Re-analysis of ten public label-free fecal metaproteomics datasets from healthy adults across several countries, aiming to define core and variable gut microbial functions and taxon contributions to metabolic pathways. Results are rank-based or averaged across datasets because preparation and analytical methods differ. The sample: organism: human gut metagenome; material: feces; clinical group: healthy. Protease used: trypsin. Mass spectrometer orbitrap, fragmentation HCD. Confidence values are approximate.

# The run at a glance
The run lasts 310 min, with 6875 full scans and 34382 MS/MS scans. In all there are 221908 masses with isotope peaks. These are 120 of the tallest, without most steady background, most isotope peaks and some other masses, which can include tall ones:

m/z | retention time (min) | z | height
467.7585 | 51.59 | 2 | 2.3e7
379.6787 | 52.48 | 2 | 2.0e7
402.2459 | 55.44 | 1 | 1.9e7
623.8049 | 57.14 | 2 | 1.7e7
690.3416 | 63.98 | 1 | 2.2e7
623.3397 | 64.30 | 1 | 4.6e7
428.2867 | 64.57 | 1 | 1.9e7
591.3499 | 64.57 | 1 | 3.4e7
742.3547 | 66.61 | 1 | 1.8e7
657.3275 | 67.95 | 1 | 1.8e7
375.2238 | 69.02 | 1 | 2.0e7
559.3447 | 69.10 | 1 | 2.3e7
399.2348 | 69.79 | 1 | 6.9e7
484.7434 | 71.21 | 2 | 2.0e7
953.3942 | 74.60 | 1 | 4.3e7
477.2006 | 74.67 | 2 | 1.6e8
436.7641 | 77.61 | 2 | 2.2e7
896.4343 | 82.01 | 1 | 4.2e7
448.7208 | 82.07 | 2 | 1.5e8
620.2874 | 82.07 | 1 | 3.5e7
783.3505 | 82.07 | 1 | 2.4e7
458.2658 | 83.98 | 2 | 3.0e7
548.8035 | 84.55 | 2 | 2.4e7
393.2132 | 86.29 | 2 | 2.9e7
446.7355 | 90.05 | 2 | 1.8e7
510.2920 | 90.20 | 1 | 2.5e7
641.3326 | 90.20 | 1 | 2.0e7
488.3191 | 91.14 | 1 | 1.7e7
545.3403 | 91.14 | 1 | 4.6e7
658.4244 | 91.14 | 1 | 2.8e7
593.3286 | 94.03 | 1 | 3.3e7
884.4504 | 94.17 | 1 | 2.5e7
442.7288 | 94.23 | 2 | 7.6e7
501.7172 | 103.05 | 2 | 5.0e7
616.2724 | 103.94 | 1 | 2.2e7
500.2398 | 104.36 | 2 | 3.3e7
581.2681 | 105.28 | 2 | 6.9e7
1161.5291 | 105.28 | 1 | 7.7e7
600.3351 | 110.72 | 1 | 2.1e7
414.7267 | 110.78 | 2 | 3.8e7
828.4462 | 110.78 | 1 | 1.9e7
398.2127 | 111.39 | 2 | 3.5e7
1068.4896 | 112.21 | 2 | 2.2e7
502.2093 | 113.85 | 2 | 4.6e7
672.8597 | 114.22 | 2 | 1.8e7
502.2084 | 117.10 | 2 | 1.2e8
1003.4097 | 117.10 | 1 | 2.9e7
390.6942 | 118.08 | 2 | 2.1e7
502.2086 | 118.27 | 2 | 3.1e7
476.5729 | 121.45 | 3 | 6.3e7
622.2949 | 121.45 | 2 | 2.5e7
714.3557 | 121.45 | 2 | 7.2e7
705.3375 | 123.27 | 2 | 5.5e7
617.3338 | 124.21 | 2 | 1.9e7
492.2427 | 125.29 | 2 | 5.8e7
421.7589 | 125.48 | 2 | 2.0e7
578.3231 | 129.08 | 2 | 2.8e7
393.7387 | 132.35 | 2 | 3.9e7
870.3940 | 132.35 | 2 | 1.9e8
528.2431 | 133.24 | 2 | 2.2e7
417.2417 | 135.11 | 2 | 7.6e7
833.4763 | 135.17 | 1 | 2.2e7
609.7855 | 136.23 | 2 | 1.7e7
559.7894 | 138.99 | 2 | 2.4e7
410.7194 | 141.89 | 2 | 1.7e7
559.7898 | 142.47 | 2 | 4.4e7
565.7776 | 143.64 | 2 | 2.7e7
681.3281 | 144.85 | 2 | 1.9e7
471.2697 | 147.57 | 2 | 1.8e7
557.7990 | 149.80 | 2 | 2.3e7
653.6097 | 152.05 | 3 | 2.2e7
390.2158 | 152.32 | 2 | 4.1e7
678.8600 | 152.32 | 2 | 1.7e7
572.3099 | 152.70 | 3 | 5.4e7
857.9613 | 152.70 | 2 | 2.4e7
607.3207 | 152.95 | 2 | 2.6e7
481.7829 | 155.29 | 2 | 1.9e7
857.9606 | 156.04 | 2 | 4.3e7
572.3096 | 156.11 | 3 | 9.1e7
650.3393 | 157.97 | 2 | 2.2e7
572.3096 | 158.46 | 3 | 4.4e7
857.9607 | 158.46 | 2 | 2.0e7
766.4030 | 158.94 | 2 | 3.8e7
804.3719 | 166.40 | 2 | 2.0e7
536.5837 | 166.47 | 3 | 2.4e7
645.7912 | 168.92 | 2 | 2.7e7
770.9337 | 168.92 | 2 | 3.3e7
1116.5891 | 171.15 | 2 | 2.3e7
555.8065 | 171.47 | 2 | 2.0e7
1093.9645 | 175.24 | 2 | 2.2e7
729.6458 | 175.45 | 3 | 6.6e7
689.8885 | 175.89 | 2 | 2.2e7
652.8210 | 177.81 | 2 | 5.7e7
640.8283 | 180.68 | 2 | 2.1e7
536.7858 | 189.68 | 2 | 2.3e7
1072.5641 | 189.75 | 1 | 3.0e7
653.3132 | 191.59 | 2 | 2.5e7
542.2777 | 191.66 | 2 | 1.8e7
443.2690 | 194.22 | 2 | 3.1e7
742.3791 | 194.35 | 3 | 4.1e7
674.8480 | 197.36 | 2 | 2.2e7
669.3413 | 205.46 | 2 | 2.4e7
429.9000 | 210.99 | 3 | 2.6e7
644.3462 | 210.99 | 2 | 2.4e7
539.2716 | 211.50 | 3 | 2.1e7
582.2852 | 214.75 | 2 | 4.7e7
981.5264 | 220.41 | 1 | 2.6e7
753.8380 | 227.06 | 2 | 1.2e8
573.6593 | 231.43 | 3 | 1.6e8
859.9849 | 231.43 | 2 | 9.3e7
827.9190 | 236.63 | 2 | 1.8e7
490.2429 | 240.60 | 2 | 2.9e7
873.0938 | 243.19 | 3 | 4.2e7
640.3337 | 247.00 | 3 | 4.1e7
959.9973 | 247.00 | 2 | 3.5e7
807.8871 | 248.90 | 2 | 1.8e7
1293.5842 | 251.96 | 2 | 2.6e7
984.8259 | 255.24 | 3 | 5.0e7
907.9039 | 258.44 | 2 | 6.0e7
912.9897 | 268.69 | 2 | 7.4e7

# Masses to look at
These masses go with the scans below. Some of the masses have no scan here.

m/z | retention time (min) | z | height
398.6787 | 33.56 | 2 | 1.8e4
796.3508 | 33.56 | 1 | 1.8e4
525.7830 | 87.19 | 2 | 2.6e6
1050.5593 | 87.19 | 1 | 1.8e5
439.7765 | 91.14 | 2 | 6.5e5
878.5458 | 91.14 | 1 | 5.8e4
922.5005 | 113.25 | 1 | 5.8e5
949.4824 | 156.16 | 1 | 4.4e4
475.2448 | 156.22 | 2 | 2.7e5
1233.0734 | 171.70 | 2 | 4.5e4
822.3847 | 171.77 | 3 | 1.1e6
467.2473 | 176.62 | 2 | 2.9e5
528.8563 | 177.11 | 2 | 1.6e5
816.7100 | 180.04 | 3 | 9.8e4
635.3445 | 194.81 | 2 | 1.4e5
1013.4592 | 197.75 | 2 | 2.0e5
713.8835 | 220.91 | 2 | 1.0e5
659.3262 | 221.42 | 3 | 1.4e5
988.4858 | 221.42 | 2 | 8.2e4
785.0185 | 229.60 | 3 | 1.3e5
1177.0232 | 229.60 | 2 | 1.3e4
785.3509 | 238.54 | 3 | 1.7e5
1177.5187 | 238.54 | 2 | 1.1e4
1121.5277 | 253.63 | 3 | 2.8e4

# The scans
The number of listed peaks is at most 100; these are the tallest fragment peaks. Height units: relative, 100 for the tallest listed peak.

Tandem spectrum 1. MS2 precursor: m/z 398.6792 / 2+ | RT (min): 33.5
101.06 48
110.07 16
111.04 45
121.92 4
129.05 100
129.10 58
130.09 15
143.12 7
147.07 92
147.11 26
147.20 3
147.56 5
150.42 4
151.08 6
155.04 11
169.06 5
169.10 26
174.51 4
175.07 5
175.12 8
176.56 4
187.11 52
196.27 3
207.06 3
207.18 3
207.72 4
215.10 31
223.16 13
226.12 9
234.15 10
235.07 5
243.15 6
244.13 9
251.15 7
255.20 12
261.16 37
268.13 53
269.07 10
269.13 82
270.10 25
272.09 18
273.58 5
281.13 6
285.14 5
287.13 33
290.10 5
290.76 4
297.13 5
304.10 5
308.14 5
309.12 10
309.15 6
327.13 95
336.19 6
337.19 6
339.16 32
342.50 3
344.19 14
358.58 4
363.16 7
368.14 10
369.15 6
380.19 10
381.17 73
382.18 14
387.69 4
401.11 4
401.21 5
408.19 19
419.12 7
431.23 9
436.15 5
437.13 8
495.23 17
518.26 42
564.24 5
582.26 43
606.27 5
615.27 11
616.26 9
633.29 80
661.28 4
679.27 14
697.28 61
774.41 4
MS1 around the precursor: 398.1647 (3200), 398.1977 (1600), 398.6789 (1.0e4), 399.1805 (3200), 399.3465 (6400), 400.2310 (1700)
Peak annotations:
147.11 y1 +K
261.16 y2 +N
408.19 y3 +M[+15.9949]
495.23 y4 +S
582.26 y5 +S
697.28 y6 +D
215.10 b2 +VD
129.10 y1-H2O
130.09 y1-NH3
243.15 y2-H2O
244.13 y2-NH3
344.19 y3-CH4SO
431.23 y4-CH4SO
518.26 y5-CH4SO
564.24 y5-H2O
633.29 y6-CH4SO
679.27 y6-H2O
187.11 a2
272.09 int. DSS-H2O
290.10 int. DSS
436.15 int. SSM[+15.9949]N
437.13 int. DSSM[+15.9949]
Likeliest peptide: VDSSM[+15.9949]NK, high

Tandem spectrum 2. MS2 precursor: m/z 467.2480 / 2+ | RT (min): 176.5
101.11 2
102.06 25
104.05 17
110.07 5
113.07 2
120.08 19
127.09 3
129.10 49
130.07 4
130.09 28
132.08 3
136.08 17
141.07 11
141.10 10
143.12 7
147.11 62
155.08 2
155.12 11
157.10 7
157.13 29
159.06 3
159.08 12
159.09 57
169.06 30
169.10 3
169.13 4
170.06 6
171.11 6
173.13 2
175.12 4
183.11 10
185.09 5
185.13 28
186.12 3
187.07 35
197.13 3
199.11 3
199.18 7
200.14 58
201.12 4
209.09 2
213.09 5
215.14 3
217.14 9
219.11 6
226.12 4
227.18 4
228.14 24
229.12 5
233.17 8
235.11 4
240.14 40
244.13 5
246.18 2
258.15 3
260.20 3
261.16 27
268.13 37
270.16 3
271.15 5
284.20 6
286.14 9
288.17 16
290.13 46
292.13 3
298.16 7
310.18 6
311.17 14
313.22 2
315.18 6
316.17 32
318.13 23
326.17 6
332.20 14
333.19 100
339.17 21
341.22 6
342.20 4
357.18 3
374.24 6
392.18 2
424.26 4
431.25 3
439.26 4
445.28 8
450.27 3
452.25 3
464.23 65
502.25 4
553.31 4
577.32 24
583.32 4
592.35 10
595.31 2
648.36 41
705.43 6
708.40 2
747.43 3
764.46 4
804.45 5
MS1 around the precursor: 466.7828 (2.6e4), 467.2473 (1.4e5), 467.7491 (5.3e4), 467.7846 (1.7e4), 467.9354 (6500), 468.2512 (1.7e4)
Peak annotations:
147.11 y1 +K
333.19 y2 +W
464.23 y3 +M
577.32 y4 +I
648.36 y5 +A
747.43 y6 +V
804.45 y7 +G
187.07 b2 +EG
286.14 b3 +V
357.18 b4 +A
129.10 y1-H2O
130.09 y1-NH3
315.18 y2-H2O
316.17 y2-NH3
169.06 b2-H2O
268.13 b3-H2O
339.17 b4-H2O
452.25 b5-H2O
102.06 a1
159.08 a2
258.15 a3
143.12 int. VA-CO
157.10 int. GV
157.13 int. AI-CO
171.11 int. VA
185.13 int. AI
228.14 int. GVA
284.20 int. VAI
290.13 int. MW-CO
318.13 int. MW
341.22 int. GVAI
502.25 int. AIMW
101.11 immonium K
104.05 immonium M
159.09 immonium W
Likeliest peptide: EGVAIMWK, high

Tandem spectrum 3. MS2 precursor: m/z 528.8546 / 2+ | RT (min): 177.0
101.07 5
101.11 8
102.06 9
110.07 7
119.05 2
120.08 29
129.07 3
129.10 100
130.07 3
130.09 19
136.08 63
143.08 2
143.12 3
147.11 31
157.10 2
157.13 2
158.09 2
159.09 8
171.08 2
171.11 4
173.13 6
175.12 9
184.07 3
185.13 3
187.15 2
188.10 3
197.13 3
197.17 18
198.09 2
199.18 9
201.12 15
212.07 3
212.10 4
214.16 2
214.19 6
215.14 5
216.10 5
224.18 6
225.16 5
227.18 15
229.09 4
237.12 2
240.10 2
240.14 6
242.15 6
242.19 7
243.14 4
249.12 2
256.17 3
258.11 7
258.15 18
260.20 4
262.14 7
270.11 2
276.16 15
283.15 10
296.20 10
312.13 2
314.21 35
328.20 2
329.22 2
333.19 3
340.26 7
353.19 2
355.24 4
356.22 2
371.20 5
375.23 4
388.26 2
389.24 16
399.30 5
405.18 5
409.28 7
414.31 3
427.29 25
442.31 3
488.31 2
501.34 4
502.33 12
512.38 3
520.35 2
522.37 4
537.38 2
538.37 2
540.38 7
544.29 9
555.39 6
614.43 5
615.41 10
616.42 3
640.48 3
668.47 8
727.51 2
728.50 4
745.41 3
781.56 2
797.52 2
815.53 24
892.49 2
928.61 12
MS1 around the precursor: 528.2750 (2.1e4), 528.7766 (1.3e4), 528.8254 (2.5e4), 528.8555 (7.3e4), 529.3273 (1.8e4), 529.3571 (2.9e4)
Peak annotations:
147.11 y1 +K
276.16 y2 +E
389.24 y3 +L
502.33 y4 +L
615.41 y5 +L
728.50 y6 +I
815.53 y7 +S
928.61 y8 +L
242.19 b2 +KL
329.22 b3 +S
442.31 b4 +I
555.39 b5 +L
668.47 b6 +L
781.56 b7 +L
129.10 y1-H2O
130.09 y1-NH3
258.15 y2-H2O
797.52 y7-H2O
224.18 b2-H2O
225.16 b2-NH3
537.38 b5-H2O
101.11 a1
214.19 a2
414.31 a4
640.48 a6
520.35 parent-NH3++
296.20 int. LSI-H2O
314.21 int. LSI
340.26 int. ILL
356.22 int. LLE
427.29 int. LSIL
102.06 immonium E
Likeliest peptide: KLSILLLEK, high

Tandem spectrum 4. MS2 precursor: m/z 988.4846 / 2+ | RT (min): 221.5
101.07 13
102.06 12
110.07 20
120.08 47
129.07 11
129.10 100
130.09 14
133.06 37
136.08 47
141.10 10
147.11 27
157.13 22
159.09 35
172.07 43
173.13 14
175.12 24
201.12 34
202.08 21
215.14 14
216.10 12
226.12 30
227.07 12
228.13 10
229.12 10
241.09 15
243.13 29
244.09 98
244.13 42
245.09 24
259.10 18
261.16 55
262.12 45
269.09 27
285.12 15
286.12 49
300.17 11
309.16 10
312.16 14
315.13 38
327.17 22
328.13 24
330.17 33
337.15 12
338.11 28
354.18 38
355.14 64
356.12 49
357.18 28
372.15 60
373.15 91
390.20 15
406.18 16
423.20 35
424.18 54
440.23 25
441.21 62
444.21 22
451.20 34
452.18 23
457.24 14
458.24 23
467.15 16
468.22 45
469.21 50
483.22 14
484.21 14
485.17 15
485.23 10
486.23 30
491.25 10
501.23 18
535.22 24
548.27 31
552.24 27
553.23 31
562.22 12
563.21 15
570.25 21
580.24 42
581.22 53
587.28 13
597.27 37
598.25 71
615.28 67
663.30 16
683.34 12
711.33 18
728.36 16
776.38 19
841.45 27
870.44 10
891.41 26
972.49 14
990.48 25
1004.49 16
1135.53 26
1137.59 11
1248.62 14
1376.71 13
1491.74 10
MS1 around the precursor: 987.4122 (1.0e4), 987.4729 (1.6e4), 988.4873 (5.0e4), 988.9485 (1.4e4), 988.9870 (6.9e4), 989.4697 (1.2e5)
Peak annotations:
147.11 y1 +K
261.16 y2 +N
390.20 y3 +E
491.25 y4 +T
548.27 y5 +G
663.30 y6 +D
776.38 y7 +L
891.41 y8 +D
1004.49 y9 +I
1135.53 y10 +M
1248.62 y11 +I
1376.71 y12 +K
1491.74 y13 +D
244.09 b2 +DQ
315.13 b3 +A
372.15 b4 +G
485.23 b5 +I
728.36 b7 +DK
841.45 b8 +I
972.49 b9 +M
129.10 y1-H2O
130.09 y1-NH3
244.13 y2-NH3
227.07 b2-NH3
711.33 b7-NH3
216.10 a2
457.24 a5
357.18 int. AGID
101.07 immonium Q
102.06 immonium E
Likeliest peptide: DQAGIDKIMIDLDGTENK, high

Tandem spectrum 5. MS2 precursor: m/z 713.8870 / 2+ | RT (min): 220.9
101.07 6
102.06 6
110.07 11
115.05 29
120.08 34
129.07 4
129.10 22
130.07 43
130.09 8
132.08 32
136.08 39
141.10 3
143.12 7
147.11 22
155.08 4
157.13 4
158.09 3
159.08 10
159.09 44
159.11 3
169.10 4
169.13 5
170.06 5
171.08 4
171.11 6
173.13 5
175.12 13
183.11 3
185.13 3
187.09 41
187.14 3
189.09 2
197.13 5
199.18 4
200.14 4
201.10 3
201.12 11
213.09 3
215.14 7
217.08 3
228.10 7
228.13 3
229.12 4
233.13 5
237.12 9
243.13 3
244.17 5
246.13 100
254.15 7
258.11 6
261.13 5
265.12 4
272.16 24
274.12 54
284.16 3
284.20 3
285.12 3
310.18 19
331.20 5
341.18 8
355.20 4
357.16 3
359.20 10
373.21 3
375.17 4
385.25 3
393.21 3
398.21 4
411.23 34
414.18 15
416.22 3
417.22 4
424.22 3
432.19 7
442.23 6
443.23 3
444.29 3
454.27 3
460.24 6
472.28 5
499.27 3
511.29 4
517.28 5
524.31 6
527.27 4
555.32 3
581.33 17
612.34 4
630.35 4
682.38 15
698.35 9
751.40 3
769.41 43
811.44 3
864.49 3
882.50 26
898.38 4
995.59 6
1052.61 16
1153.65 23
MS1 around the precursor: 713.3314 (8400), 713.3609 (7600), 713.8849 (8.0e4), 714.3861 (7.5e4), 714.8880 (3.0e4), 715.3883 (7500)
Peak annotations:
147.11 y1 +K
310.18 y2 +Y
411.23 y3 +T
524.31 y4 +I
581.33 y5 +G
682.38 y6 +T
769.41 y7 +S
882.50 y8 +I
995.59 y9 +L
1052.61 y10 +G
1153.65 y11 +T
274.12 b2 +SW
375.17 b3 +T
432.19 b4 +G
129.10 y1-H2O
130.09 y1-NH3
393.21 y3-H2O
751.40 y7-H2O
864.49 y8-H2O
357.16 b3-H2O
414.18 b4-H2O
527.27 b5-H2O
246.13 a2
143.12 int. GL-CO
159.08 int. TG
171.08 int. ST-H2O
171.11 int. GL
173.13 int. IS-CO
183.11 int. IS-H2O
187.14 int. IT-CO
189.09 int. ST
197.13 int. IT-H2O
201.12 int. IS
215.14 int. IT
237.12 int. TY-CO
254.15 int. TGL-H2O
265.12 int. TY
272.16 int. TGL
284.20 int. GLI
359.20 int. ISTG
373.21 int. TGIT
385.25 int. TGLI
136.08 immonium Y
159.09 immonium W
Likeliest peptide: SWTGLISTGITYK, high

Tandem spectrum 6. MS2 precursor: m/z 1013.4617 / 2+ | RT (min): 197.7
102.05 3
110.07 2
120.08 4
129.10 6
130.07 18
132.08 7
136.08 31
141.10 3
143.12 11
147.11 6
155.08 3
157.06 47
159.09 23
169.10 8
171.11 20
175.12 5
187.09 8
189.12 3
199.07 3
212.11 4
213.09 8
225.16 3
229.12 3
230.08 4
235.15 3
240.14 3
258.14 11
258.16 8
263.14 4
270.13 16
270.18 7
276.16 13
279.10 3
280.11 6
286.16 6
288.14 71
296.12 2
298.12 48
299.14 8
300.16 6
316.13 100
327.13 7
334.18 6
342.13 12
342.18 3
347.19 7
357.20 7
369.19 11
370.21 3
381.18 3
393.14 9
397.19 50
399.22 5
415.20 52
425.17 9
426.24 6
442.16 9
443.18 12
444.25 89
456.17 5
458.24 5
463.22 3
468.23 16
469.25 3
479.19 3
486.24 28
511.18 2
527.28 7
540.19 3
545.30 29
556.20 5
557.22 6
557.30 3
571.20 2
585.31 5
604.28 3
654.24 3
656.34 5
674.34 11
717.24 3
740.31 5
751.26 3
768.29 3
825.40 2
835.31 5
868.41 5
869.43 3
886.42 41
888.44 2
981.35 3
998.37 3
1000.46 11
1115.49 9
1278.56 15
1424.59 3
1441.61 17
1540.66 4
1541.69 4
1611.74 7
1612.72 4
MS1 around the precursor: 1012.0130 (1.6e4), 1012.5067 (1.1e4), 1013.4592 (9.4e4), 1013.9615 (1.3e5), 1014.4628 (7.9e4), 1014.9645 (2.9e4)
Peak annotations:
147.11 y1 +K
276.16 y2 +E
347.19 y3 +A
444.25 y4 +P
545.30 y5 +T
674.34 y6 +E
886.42 y8 +PD
1000.46 y9 +N
1115.49 y10 +D
1278.56 y11 +Y
1441.61 y12 +Y
316.13 b2 +EW
415.20 b3 +V
486.24 b4 +A
585.31 b5 +V
129.10 y1-H2O
258.14 y2-H2O
426.24 y4-H2O
527.28 y5-H2O
868.41 y8-H2O
1424.59 y12-NH3
298.12 b2-H2O
397.19 b3-H2O
468.23 b4-H2O
102.05 a1
288.14 a2
458.24 a4
141.10 int. PA-CO
143.12 int. VA-CO
169.10 int. PA
171.11 int. VA
212.11 int. NP
213.09 int. PD
230.08 int. DN
235.15 int. VY-CO
263.14 int. VY
270.18 int. VAV
279.10 int. YD
327.13 int. YY
334.18 int. AVY
342.13 int. PDE
357.20 int. WVA
393.14 int. YDN
442.16 int. YYD
443.18 int. PDET
456.17 int. NPDE
556.20 int. YYDN
136.08 immonium Y
159.09 immonium W
Likeliest peptide: EWVAVYYDNPDETPAEK, high

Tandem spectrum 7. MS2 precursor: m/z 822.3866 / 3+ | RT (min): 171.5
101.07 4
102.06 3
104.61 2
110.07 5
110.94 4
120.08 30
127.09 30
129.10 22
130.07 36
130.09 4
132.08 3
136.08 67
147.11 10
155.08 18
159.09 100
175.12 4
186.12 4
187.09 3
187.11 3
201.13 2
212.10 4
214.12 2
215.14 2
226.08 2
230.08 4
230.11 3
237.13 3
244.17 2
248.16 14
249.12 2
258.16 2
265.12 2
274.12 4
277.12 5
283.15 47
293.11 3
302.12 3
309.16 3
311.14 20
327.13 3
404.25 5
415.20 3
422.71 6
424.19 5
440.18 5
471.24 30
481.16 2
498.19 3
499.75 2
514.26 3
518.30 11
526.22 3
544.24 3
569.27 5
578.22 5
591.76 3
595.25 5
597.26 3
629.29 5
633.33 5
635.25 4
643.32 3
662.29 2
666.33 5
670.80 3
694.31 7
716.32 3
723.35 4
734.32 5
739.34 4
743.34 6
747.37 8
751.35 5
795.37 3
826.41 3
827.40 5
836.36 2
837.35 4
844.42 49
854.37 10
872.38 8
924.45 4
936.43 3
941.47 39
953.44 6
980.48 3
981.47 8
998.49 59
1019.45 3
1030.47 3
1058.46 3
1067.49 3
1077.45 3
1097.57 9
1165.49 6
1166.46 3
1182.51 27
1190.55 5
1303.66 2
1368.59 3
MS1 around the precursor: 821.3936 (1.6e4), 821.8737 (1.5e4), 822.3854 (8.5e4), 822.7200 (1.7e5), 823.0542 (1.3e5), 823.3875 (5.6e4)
Peak annotations:
147.11 y1 +K
248.16 y2 +T
404.25 y4 +GV
518.30 y5 +N
633.33 y6 +D
747.37 y7 +N
844.42 y8 +P
422.71 y8++
941.47 y9 +P
471.24 y9++
998.49 y10 +G
499.75 y10++
1097.57 y11 +V
311.14 b2 +YF
440.18 b3 +E
739.34 b6 +NGK
854.37 b7 +D
953.44 b8 +V
1067.49 b9 +N
1182.51 b10 +D
591.76 b10++
1368.59 b11 +W
129.10 y1-H2O
130.09 y1-NH3
826.41 y8-H2O
827.40 y8-NH3
924.45 y9-NH3
980.48 y10-H2O
981.47 y10-NH3
836.36 b7-H2O
837.35 b7-NH3
1165.49 b10-NH3
283.15 a2
127.09 int. GP-CO
155.08 int. GP
186.12 int. GK
201.13 int. VT
212.10 int. PN
214.12 int. VN
230.08 int. ND
249.12 int. FE-CO
274.12 int. DW-CO
277.12 int. FE
302.12 int. DW
309.16 int. PPN
327.13 int. PND
415.20 int. NGKD
424.19 int. PPND
595.25 int. PPNDNG
102.06 immonium E
120.08 immonium F
136.08 immonium Y
159.09 immonium W
Likeliest peptide: YFENGKDVNDWVGPPNDNGVTK, high

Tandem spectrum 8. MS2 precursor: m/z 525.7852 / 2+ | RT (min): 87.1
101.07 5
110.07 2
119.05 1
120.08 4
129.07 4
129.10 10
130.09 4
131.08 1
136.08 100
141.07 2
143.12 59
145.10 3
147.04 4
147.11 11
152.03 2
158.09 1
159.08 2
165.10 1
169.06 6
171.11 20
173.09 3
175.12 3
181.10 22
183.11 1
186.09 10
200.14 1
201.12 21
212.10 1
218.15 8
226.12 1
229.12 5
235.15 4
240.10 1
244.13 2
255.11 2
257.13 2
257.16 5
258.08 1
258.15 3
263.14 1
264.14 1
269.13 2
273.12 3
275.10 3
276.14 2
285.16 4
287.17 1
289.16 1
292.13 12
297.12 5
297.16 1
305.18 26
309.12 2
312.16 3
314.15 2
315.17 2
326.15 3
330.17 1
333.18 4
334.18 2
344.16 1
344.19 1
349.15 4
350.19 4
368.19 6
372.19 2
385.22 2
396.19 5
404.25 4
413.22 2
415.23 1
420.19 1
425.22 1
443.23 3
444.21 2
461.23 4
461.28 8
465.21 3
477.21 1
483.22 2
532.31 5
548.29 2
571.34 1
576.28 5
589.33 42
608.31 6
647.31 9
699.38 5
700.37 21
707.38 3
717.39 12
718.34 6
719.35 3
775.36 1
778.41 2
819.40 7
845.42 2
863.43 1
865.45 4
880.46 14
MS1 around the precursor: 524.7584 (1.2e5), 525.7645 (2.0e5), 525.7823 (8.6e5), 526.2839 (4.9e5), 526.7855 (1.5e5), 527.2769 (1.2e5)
Peak annotations:
147.11 y1 +K
218.15 y2 +A
305.18 y3 +S
404.25 y4 +V
532.31 y6 +AG
589.33 y7 +G
717.39 y8 +Q
880.46 y9 +Y
171.11 b2 +AV
334.18 b3 +Y
647.31 b7
129.10 y1-H2O
130.09 y1-NH3
200.14 y2-H2O
201.12 y2-NH3
287.17 y3-H2O
258.15 y6-NH3++
699.38 y8-H2O
700.37 y8-NH3
350.19 y8-H2O++
863.43 y9-NH3
143.12 a2
129.07 int. GA
131.08 int. SA-CO
141.07 int. SA-H2O
158.09 int. QG-CO
159.08 int. SA
186.09 int. QG
226.12 int. GVS-H2O
235.15 int. VY-CO
244.13 int. GVS
257.13 int. QGA
263.14 int. VY
264.14 int. YQ-CO
285.16 int. GAGV
292.13 int. YQ
314.15 int. QGAG
315.17 int. AGVS
349.15 int. YQG
420.19 int. YQGA
101.07 immonium Q
136.08 immonium Y
Likeliest peptide: AVYQGAGVSAK, high

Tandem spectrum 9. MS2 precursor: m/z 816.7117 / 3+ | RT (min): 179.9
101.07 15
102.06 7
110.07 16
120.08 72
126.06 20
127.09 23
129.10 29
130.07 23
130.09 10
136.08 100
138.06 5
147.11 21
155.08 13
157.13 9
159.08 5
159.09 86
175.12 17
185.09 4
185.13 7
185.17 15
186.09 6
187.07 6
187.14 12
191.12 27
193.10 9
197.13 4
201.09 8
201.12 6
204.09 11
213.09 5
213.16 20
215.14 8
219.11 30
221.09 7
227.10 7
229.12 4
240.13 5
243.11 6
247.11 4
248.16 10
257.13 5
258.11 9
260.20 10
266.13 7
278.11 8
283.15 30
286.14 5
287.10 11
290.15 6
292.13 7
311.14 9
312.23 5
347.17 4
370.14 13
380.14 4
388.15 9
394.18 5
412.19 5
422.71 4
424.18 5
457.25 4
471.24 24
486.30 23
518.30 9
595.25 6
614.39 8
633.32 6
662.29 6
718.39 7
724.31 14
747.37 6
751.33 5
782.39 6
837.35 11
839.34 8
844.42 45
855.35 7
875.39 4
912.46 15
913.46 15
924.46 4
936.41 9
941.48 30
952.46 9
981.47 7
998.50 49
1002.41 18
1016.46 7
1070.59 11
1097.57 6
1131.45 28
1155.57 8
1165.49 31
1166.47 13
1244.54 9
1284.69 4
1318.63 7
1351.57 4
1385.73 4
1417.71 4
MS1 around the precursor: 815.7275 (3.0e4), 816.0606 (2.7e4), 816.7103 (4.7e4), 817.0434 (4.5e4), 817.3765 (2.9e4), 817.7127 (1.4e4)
Compared with scan 7, the neutral mass is about 17.02 Da lighter. The peaks in common include scan 7's y6, y7, y8, y8++, y9, y9++, y10 and y11. Moved by the same mass: scan 7's b7 to 837.35, b8 to 936.41, b10 to 1165.49, b11 to 1351.57.
Peak annotations:
147.11 y1 +K
248.16 y2 +T
518.30 y5 +NGV
633.32 y6 +D
747.37 y7 +N
844.42 y8 +P
422.71 y8++
941.48 y9 +P
471.24 y9++
998.50 y10 +G
1097.57 y11 +V
311.14 b2 +YF
837.35 b7
936.41 b8 +V
1165.49 b10 +ND
1351.57 b11 +W
129.10 y1-H2O
130.09 y1-NH3
981.47 y10-NH3
283.15 a2
412.19 a3
127.09 int. GP-CO
155.08 int. GP
201.12 int. VT
287.10 int. DNG
424.18 int. PPND
457.25 int. KDVN
595.25 int. PPNDNG
102.06 immonium E
120.08 immonium F
136.08 immonium Y
159.09 immonium W
Likeliest peptide: YFEN[-17.0265]GKDVNDWVGPPNDNGVTK, medium

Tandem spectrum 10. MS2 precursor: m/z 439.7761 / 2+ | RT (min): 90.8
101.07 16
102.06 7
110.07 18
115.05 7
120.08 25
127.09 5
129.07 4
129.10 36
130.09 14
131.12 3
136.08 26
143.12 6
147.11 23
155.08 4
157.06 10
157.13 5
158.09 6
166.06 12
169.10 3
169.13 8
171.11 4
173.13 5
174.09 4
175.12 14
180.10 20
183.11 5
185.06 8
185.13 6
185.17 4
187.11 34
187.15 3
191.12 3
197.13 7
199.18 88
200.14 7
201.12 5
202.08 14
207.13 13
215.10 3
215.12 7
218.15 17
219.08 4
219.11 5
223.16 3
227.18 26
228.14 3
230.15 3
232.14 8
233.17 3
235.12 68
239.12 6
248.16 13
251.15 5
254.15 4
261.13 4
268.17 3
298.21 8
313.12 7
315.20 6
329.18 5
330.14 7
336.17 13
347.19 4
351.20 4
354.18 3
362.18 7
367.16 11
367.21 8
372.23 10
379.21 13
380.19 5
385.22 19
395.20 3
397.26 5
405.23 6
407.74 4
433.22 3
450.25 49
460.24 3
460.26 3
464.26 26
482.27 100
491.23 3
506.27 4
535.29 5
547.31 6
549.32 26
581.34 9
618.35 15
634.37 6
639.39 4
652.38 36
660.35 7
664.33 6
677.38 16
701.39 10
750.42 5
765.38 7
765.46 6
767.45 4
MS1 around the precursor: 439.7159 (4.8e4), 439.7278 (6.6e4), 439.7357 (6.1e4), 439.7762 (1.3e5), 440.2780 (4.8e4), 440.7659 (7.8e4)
Peak annotations:
147.11 y1 +K
248.16 y2 +T
385.22 y3 +H
482.27 y4 +P
581.34 y5 +V
652.38 y6 +A
765.46 y7 +I
227.18 b2 +LI
298.21 b3 +A
129.10 y1-H2O
130.09 y1-NH3
230.15 y2-H2O
367.21 y3-H2O
464.26 y4-H2O
634.37 y6-H2O
199.18 a2
268.17 int. AVP
336.17 int. PHT
405.23 int. AVPH
110.07 immonium H
Likeliest peptide: LIAVPHTK, high

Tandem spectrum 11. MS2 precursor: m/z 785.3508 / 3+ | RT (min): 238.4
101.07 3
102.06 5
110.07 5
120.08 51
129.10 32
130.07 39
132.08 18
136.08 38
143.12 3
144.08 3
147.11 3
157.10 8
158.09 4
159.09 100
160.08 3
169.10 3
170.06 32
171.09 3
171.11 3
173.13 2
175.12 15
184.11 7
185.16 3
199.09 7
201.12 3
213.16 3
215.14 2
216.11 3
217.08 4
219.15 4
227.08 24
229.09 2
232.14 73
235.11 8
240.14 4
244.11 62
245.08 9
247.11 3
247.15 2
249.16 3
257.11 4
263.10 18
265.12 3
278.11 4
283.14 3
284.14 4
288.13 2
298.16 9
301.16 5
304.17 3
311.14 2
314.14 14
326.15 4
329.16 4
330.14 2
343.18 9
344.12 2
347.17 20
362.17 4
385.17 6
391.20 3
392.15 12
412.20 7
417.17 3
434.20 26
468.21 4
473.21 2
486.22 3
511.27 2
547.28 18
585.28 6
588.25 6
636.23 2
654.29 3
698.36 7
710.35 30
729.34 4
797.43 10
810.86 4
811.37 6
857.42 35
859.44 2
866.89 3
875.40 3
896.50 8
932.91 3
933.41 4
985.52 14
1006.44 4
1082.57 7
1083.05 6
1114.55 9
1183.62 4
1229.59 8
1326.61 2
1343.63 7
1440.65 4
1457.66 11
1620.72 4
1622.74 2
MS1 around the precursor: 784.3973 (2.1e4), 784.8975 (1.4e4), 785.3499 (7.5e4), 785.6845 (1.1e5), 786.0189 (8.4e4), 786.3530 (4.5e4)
Peak annotations:
175.12 y1 +R
232.14 y2 +G
347.17 y3 +N[+0.9840]
434.20 y4 +S
547.28 y5 +L
710.35 y6 +Y
857.42 y7 +F
985.52 y8 +K
1114.55 y9 +E
1229.59 y10 +D
1343.63 y11 +N
1457.66 y12 +N
729.34 y12++
1620.72 y13 +Y
810.86 y13++
875.40 y14++ +E
932.91 y15++ +D
1006.44 y16++ +F
244.11 b2 +WG
343.18 b3 +V
158.09 y1-NH3
329.16 y3-H2O
330.14 y3-NH3
417.17 y4-NH3
1440.65 y12-NH3
866.89 y14-NH3++
216.11 a2
129.10 int. GV-CO
157.10 int. GV
173.13 int. LS-CO
201.12 int. LS
217.08 int. DE-CO
219.15 int. VF-CO
229.09 int. NN
235.11 int. FD-CO
245.08 int. DE
247.15 int. VF
263.10 int. FD
278.11 int. YN
283.14 int. FY-CO
304.17 int. GVF
311.14 int. FY
344.12 int. NND
362.17 int. VFD
392.15 int. FDE
102.06 immonium E
120.08 immonium F
136.08 immonium Y
159.09 immonium W
811.37 y13++ isotope
933.41 y15++ isotope
Likeliest peptide: WGVFDEYNNDEKFYLSN[+0.9840]GR, high

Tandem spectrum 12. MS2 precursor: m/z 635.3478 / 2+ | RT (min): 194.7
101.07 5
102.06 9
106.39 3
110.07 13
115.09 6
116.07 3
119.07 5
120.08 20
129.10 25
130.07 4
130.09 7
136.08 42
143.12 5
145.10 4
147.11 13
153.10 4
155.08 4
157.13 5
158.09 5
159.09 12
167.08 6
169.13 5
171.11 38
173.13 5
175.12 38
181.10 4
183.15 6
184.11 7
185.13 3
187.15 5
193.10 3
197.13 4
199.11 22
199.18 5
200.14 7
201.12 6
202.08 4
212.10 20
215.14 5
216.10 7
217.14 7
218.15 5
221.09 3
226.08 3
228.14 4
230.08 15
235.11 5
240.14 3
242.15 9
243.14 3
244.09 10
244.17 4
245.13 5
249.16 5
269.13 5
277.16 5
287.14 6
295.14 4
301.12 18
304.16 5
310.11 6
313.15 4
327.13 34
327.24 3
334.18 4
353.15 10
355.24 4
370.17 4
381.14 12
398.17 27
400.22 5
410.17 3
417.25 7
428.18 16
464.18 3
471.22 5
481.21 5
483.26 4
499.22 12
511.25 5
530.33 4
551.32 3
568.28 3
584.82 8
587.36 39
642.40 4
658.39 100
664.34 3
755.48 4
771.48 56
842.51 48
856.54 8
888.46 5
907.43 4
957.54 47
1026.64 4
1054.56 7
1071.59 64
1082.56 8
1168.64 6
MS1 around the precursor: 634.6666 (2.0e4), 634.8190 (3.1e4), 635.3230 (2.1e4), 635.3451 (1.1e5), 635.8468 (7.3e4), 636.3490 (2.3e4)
Peak annotations:
175.12 y1 +R
304.16 y2 +E
417.25 y3 +I
530.33 y4 +L
587.36 y5 +G
658.39 y6 +A
771.48 y7 +I
842.51 y8 +A
957.54 y9 +D
1071.59 y10 +N
1168.64 y11 +P
584.82 y11++
199.11 b2 +TP
313.15 b3 +N
428.18 b4 +D
499.22 b5 +A
158.09 y1-NH3
287.14 y2-NH3
400.22 y3-NH3
1054.56 y10-NH3
181.10 b2-H2O
295.14 b3-H2O
410.17 b4-H2O
481.21 b5-H2O
171.11 a2
471.22 a5
157.13 int. AI-CO
184.11 int. PN-CO
185.13 int. AI
202.08 int. ND-CO
212.10 int. PN
215.14 int. IE-CO
230.08 int. ND
242.15 int. IAG
243.14 int. IE
301.12 int. NDA
327.13 int. PND
355.24 int. IAGL
398.17 int. PNDA
511.25 int. PNDAI
102.06 immonium E
Likeliest peptide: TPNDAIAGLIER, high

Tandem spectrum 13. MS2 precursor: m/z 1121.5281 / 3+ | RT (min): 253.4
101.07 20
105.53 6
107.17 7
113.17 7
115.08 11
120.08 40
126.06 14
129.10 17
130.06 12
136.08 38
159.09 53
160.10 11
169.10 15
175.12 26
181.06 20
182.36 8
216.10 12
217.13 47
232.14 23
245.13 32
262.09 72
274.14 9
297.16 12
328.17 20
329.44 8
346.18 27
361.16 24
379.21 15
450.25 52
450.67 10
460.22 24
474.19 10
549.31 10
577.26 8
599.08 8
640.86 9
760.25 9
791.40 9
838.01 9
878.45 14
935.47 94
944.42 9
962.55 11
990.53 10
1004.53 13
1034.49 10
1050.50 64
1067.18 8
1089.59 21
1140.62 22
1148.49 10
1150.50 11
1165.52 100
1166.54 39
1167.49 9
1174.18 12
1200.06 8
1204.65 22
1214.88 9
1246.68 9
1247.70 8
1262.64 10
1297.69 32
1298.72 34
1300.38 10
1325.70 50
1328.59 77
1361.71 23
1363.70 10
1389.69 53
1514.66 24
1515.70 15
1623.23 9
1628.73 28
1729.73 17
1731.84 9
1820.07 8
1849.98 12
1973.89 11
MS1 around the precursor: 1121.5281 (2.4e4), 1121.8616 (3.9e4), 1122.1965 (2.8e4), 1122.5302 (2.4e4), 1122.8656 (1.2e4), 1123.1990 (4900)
Peak annotations:
175.12 y1 +R
232.14 y2 +G
379.21 y3 +F
450.25 y4 +A
549.31 y5 +V
878.45 y8 +SNQ
935.47 y9 +G
1050.50 y10 +N[+0.9840]
1165.52 y11 +D
1328.59 y12 +Y
1514.66 y13 +W
1628.73 y14 +N
1729.73 y15 +T
1973.89 y17 +PF
262.09 b2 +NM[+15.9949]
361.16 b3 +V
990.53 b8
1089.59 b9 +V
1389.69 b12 +DGQ
1148.49 y11-NH3
297.16 b3-CH4SO
1140.62 b10-CH4SO
1325.70 b12-CH4SO
1361.71 a12
216.10 int. TN
217.13 int. PF-CO
245.13 int. PF
328.17 int. PFT-H2O
346.18 int. PFT
460.22 int. PFTN
101.07 immonium Q
120.08 immonium F
136.08 immonium Y
159.09 immonium W
Likeliest peptide: NM[+15.9949]VIFRNVVDGQPFTNWYDN[+0.9840]GSNQVAFGR, high

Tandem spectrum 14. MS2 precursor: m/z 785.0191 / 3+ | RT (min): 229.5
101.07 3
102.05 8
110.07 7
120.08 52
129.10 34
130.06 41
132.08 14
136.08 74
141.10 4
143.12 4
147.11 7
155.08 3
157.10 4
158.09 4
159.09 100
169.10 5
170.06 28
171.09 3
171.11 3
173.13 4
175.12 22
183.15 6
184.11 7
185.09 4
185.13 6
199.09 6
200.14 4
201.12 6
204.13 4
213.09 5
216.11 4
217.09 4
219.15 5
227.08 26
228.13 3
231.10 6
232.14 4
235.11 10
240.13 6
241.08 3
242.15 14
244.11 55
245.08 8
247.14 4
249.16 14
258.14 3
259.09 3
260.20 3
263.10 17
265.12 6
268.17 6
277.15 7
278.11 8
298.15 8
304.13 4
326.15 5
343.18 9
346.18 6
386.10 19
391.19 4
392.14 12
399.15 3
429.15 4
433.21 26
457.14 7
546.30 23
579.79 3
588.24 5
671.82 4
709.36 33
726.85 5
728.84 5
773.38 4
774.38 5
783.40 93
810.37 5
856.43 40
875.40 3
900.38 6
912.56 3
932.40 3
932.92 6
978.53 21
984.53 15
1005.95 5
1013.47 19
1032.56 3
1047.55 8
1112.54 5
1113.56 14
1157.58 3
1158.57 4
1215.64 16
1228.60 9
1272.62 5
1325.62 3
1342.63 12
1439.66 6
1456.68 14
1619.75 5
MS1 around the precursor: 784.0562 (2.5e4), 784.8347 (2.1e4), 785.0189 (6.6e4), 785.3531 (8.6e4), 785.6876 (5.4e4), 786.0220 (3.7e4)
Compared with scan 11, this peptide measures about 1.00 Da lighter. The peaks in common include scan 11's b2, b3, y1 and y2. Shifted by that mass: scan 11's y4 to 433.21, y5 to 546.30, y6 to 709.36, y7 to 856.43, y8 to 984.53.
Peak annotations:
175.12 y1 +R
232.14 y2 +G
346.18 y3 +N
433.21 y4 +S
546.30 y5 +L
709.36 y6 +Y
856.43 y7 +F
984.53 y8 +K
1113.56 y9 +E
1228.60 y10 +D
1342.63 y11 +N
671.82 y11++
1456.68 y12 +N
728.84 y12++
1619.75 y13 +Y
810.37 y13++
932.40 y15++ +DE
1005.95 y16++ +F
244.11 b2 +WG
343.18 b3 +V
158.09 y1-NH3
1325.62 y11-NH3
1439.66 y12-NH3
129.10 int. GV-CO
157.10 int. GV
173.13 int. LS-CO
201.12 int. LS
219.15 int. VF-CO
235.11 int. FD-CO
240.13 int. EK-H2O
245.08 int. DE
247.14 int. VF
249.16 int. YL-CO
258.14 int. EK
263.10 int. FD
277.15 int. YL
278.11 int. YN
392.14 int. FDE
102.05 immonium E
120.08 immonium F
136.08 immonium Y
159.09 immonium W
Likeliest peptide: WGVFDEYNNDEKFYLSNGR, high

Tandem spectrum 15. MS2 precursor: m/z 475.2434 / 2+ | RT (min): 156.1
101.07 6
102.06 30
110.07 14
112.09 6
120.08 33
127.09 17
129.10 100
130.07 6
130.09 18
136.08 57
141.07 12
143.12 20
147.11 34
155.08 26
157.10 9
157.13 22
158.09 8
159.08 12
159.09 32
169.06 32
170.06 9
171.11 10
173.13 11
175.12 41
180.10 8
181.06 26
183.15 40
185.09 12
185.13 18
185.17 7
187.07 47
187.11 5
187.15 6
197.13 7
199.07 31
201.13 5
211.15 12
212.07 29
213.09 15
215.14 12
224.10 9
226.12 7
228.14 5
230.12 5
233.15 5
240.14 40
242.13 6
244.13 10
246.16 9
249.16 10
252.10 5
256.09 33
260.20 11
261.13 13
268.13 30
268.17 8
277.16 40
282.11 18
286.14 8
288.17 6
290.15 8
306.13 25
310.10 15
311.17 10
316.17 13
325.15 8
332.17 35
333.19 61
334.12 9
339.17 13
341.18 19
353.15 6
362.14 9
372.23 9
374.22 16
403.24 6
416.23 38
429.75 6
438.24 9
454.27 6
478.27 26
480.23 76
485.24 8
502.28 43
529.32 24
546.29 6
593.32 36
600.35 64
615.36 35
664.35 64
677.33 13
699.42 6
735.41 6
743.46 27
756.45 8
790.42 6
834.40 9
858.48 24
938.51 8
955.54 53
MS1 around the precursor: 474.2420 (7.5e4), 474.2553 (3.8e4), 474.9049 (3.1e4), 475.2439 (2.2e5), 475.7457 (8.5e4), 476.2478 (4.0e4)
Against scan 2, this peptide measures about 15.99 Da heavier. Shared peaks include scan 2's b2, b3, y1 and y2. Shifted by that mass: that scan's y3 to 480.23, y4 to 593.32, y5 to 664.35.
Peak annotations:
147.11 y1 +K
333.19 y2 +W
480.23 y3 +M[+15.9949]
593.32 y4 +I
664.35 y5 +A
187.07 b2 +EG
286.14 b3 +V
129.10 y1-H2O
130.09 y1-NH3
316.17 y2-NH3
416.23 y3-CH4SO
529.32 y4-CH4SO
600.35 y5-CH4SO
699.42 y6-CH4SO
756.45 y7-CH4SO
169.06 b2-H2O
268.13 b3-H2O
339.17 b4-H2O
102.06 a1
159.08 a2
228.14 int. GVA
332.17 int. AIM[+15.9949]
159.09 immonium W
Likeliest peptide: EGVAIM[+15.9949]WK, high

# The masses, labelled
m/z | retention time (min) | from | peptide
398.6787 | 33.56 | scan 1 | VDSSM[+15.9949]NK
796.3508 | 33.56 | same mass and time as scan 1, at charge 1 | VDSSM[+15.9949]NK
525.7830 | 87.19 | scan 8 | AVYQGAGVSAK
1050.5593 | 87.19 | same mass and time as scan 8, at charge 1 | AVYQGAGVSAK
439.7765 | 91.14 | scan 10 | LIAVPHTK
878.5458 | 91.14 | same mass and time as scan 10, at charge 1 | LIAVPHTK
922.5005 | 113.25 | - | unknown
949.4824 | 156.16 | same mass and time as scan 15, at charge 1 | EGVAIM[+15.9949]WK
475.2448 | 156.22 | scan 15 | EGVAIM[+15.9949]WK
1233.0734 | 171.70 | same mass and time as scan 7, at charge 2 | YFENGKDVNDWVGPPNDNGVTK
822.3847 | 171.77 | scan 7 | YFENGKDVNDWVGPPNDNGVTK
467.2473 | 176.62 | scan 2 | EGVAIMWK
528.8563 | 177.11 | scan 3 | KLSILLLEK
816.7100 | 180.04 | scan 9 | YFEN[-17.0265]GKDVNDWVGPPNDNGVTK (uncertain)
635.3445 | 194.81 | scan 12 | TPNDAIAGLIER
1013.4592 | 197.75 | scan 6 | EWVAVYYDNPDETPAEK
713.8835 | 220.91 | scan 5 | SWTGLISTGITYK
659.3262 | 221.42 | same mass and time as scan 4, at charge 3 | DQAGIDKIMIDLDGTENK
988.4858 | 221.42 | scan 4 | DQAGIDKIMIDLDGTENK
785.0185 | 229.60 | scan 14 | WGVFDEYNNDEKFYLSNGR
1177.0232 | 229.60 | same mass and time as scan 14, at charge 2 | WGVFDEYNNDEKFYLSNGR
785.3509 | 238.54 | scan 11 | WGVFDEYNNDEKFYLSN[+0.9840]GR
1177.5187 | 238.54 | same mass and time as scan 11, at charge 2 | WGVFDEYNNDEKFYLSN[+0.9840]GR
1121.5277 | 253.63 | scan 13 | NM[+15.9949]VIFRNVVDGQPFTNWYDN[+0.9840]GSNQVAFGR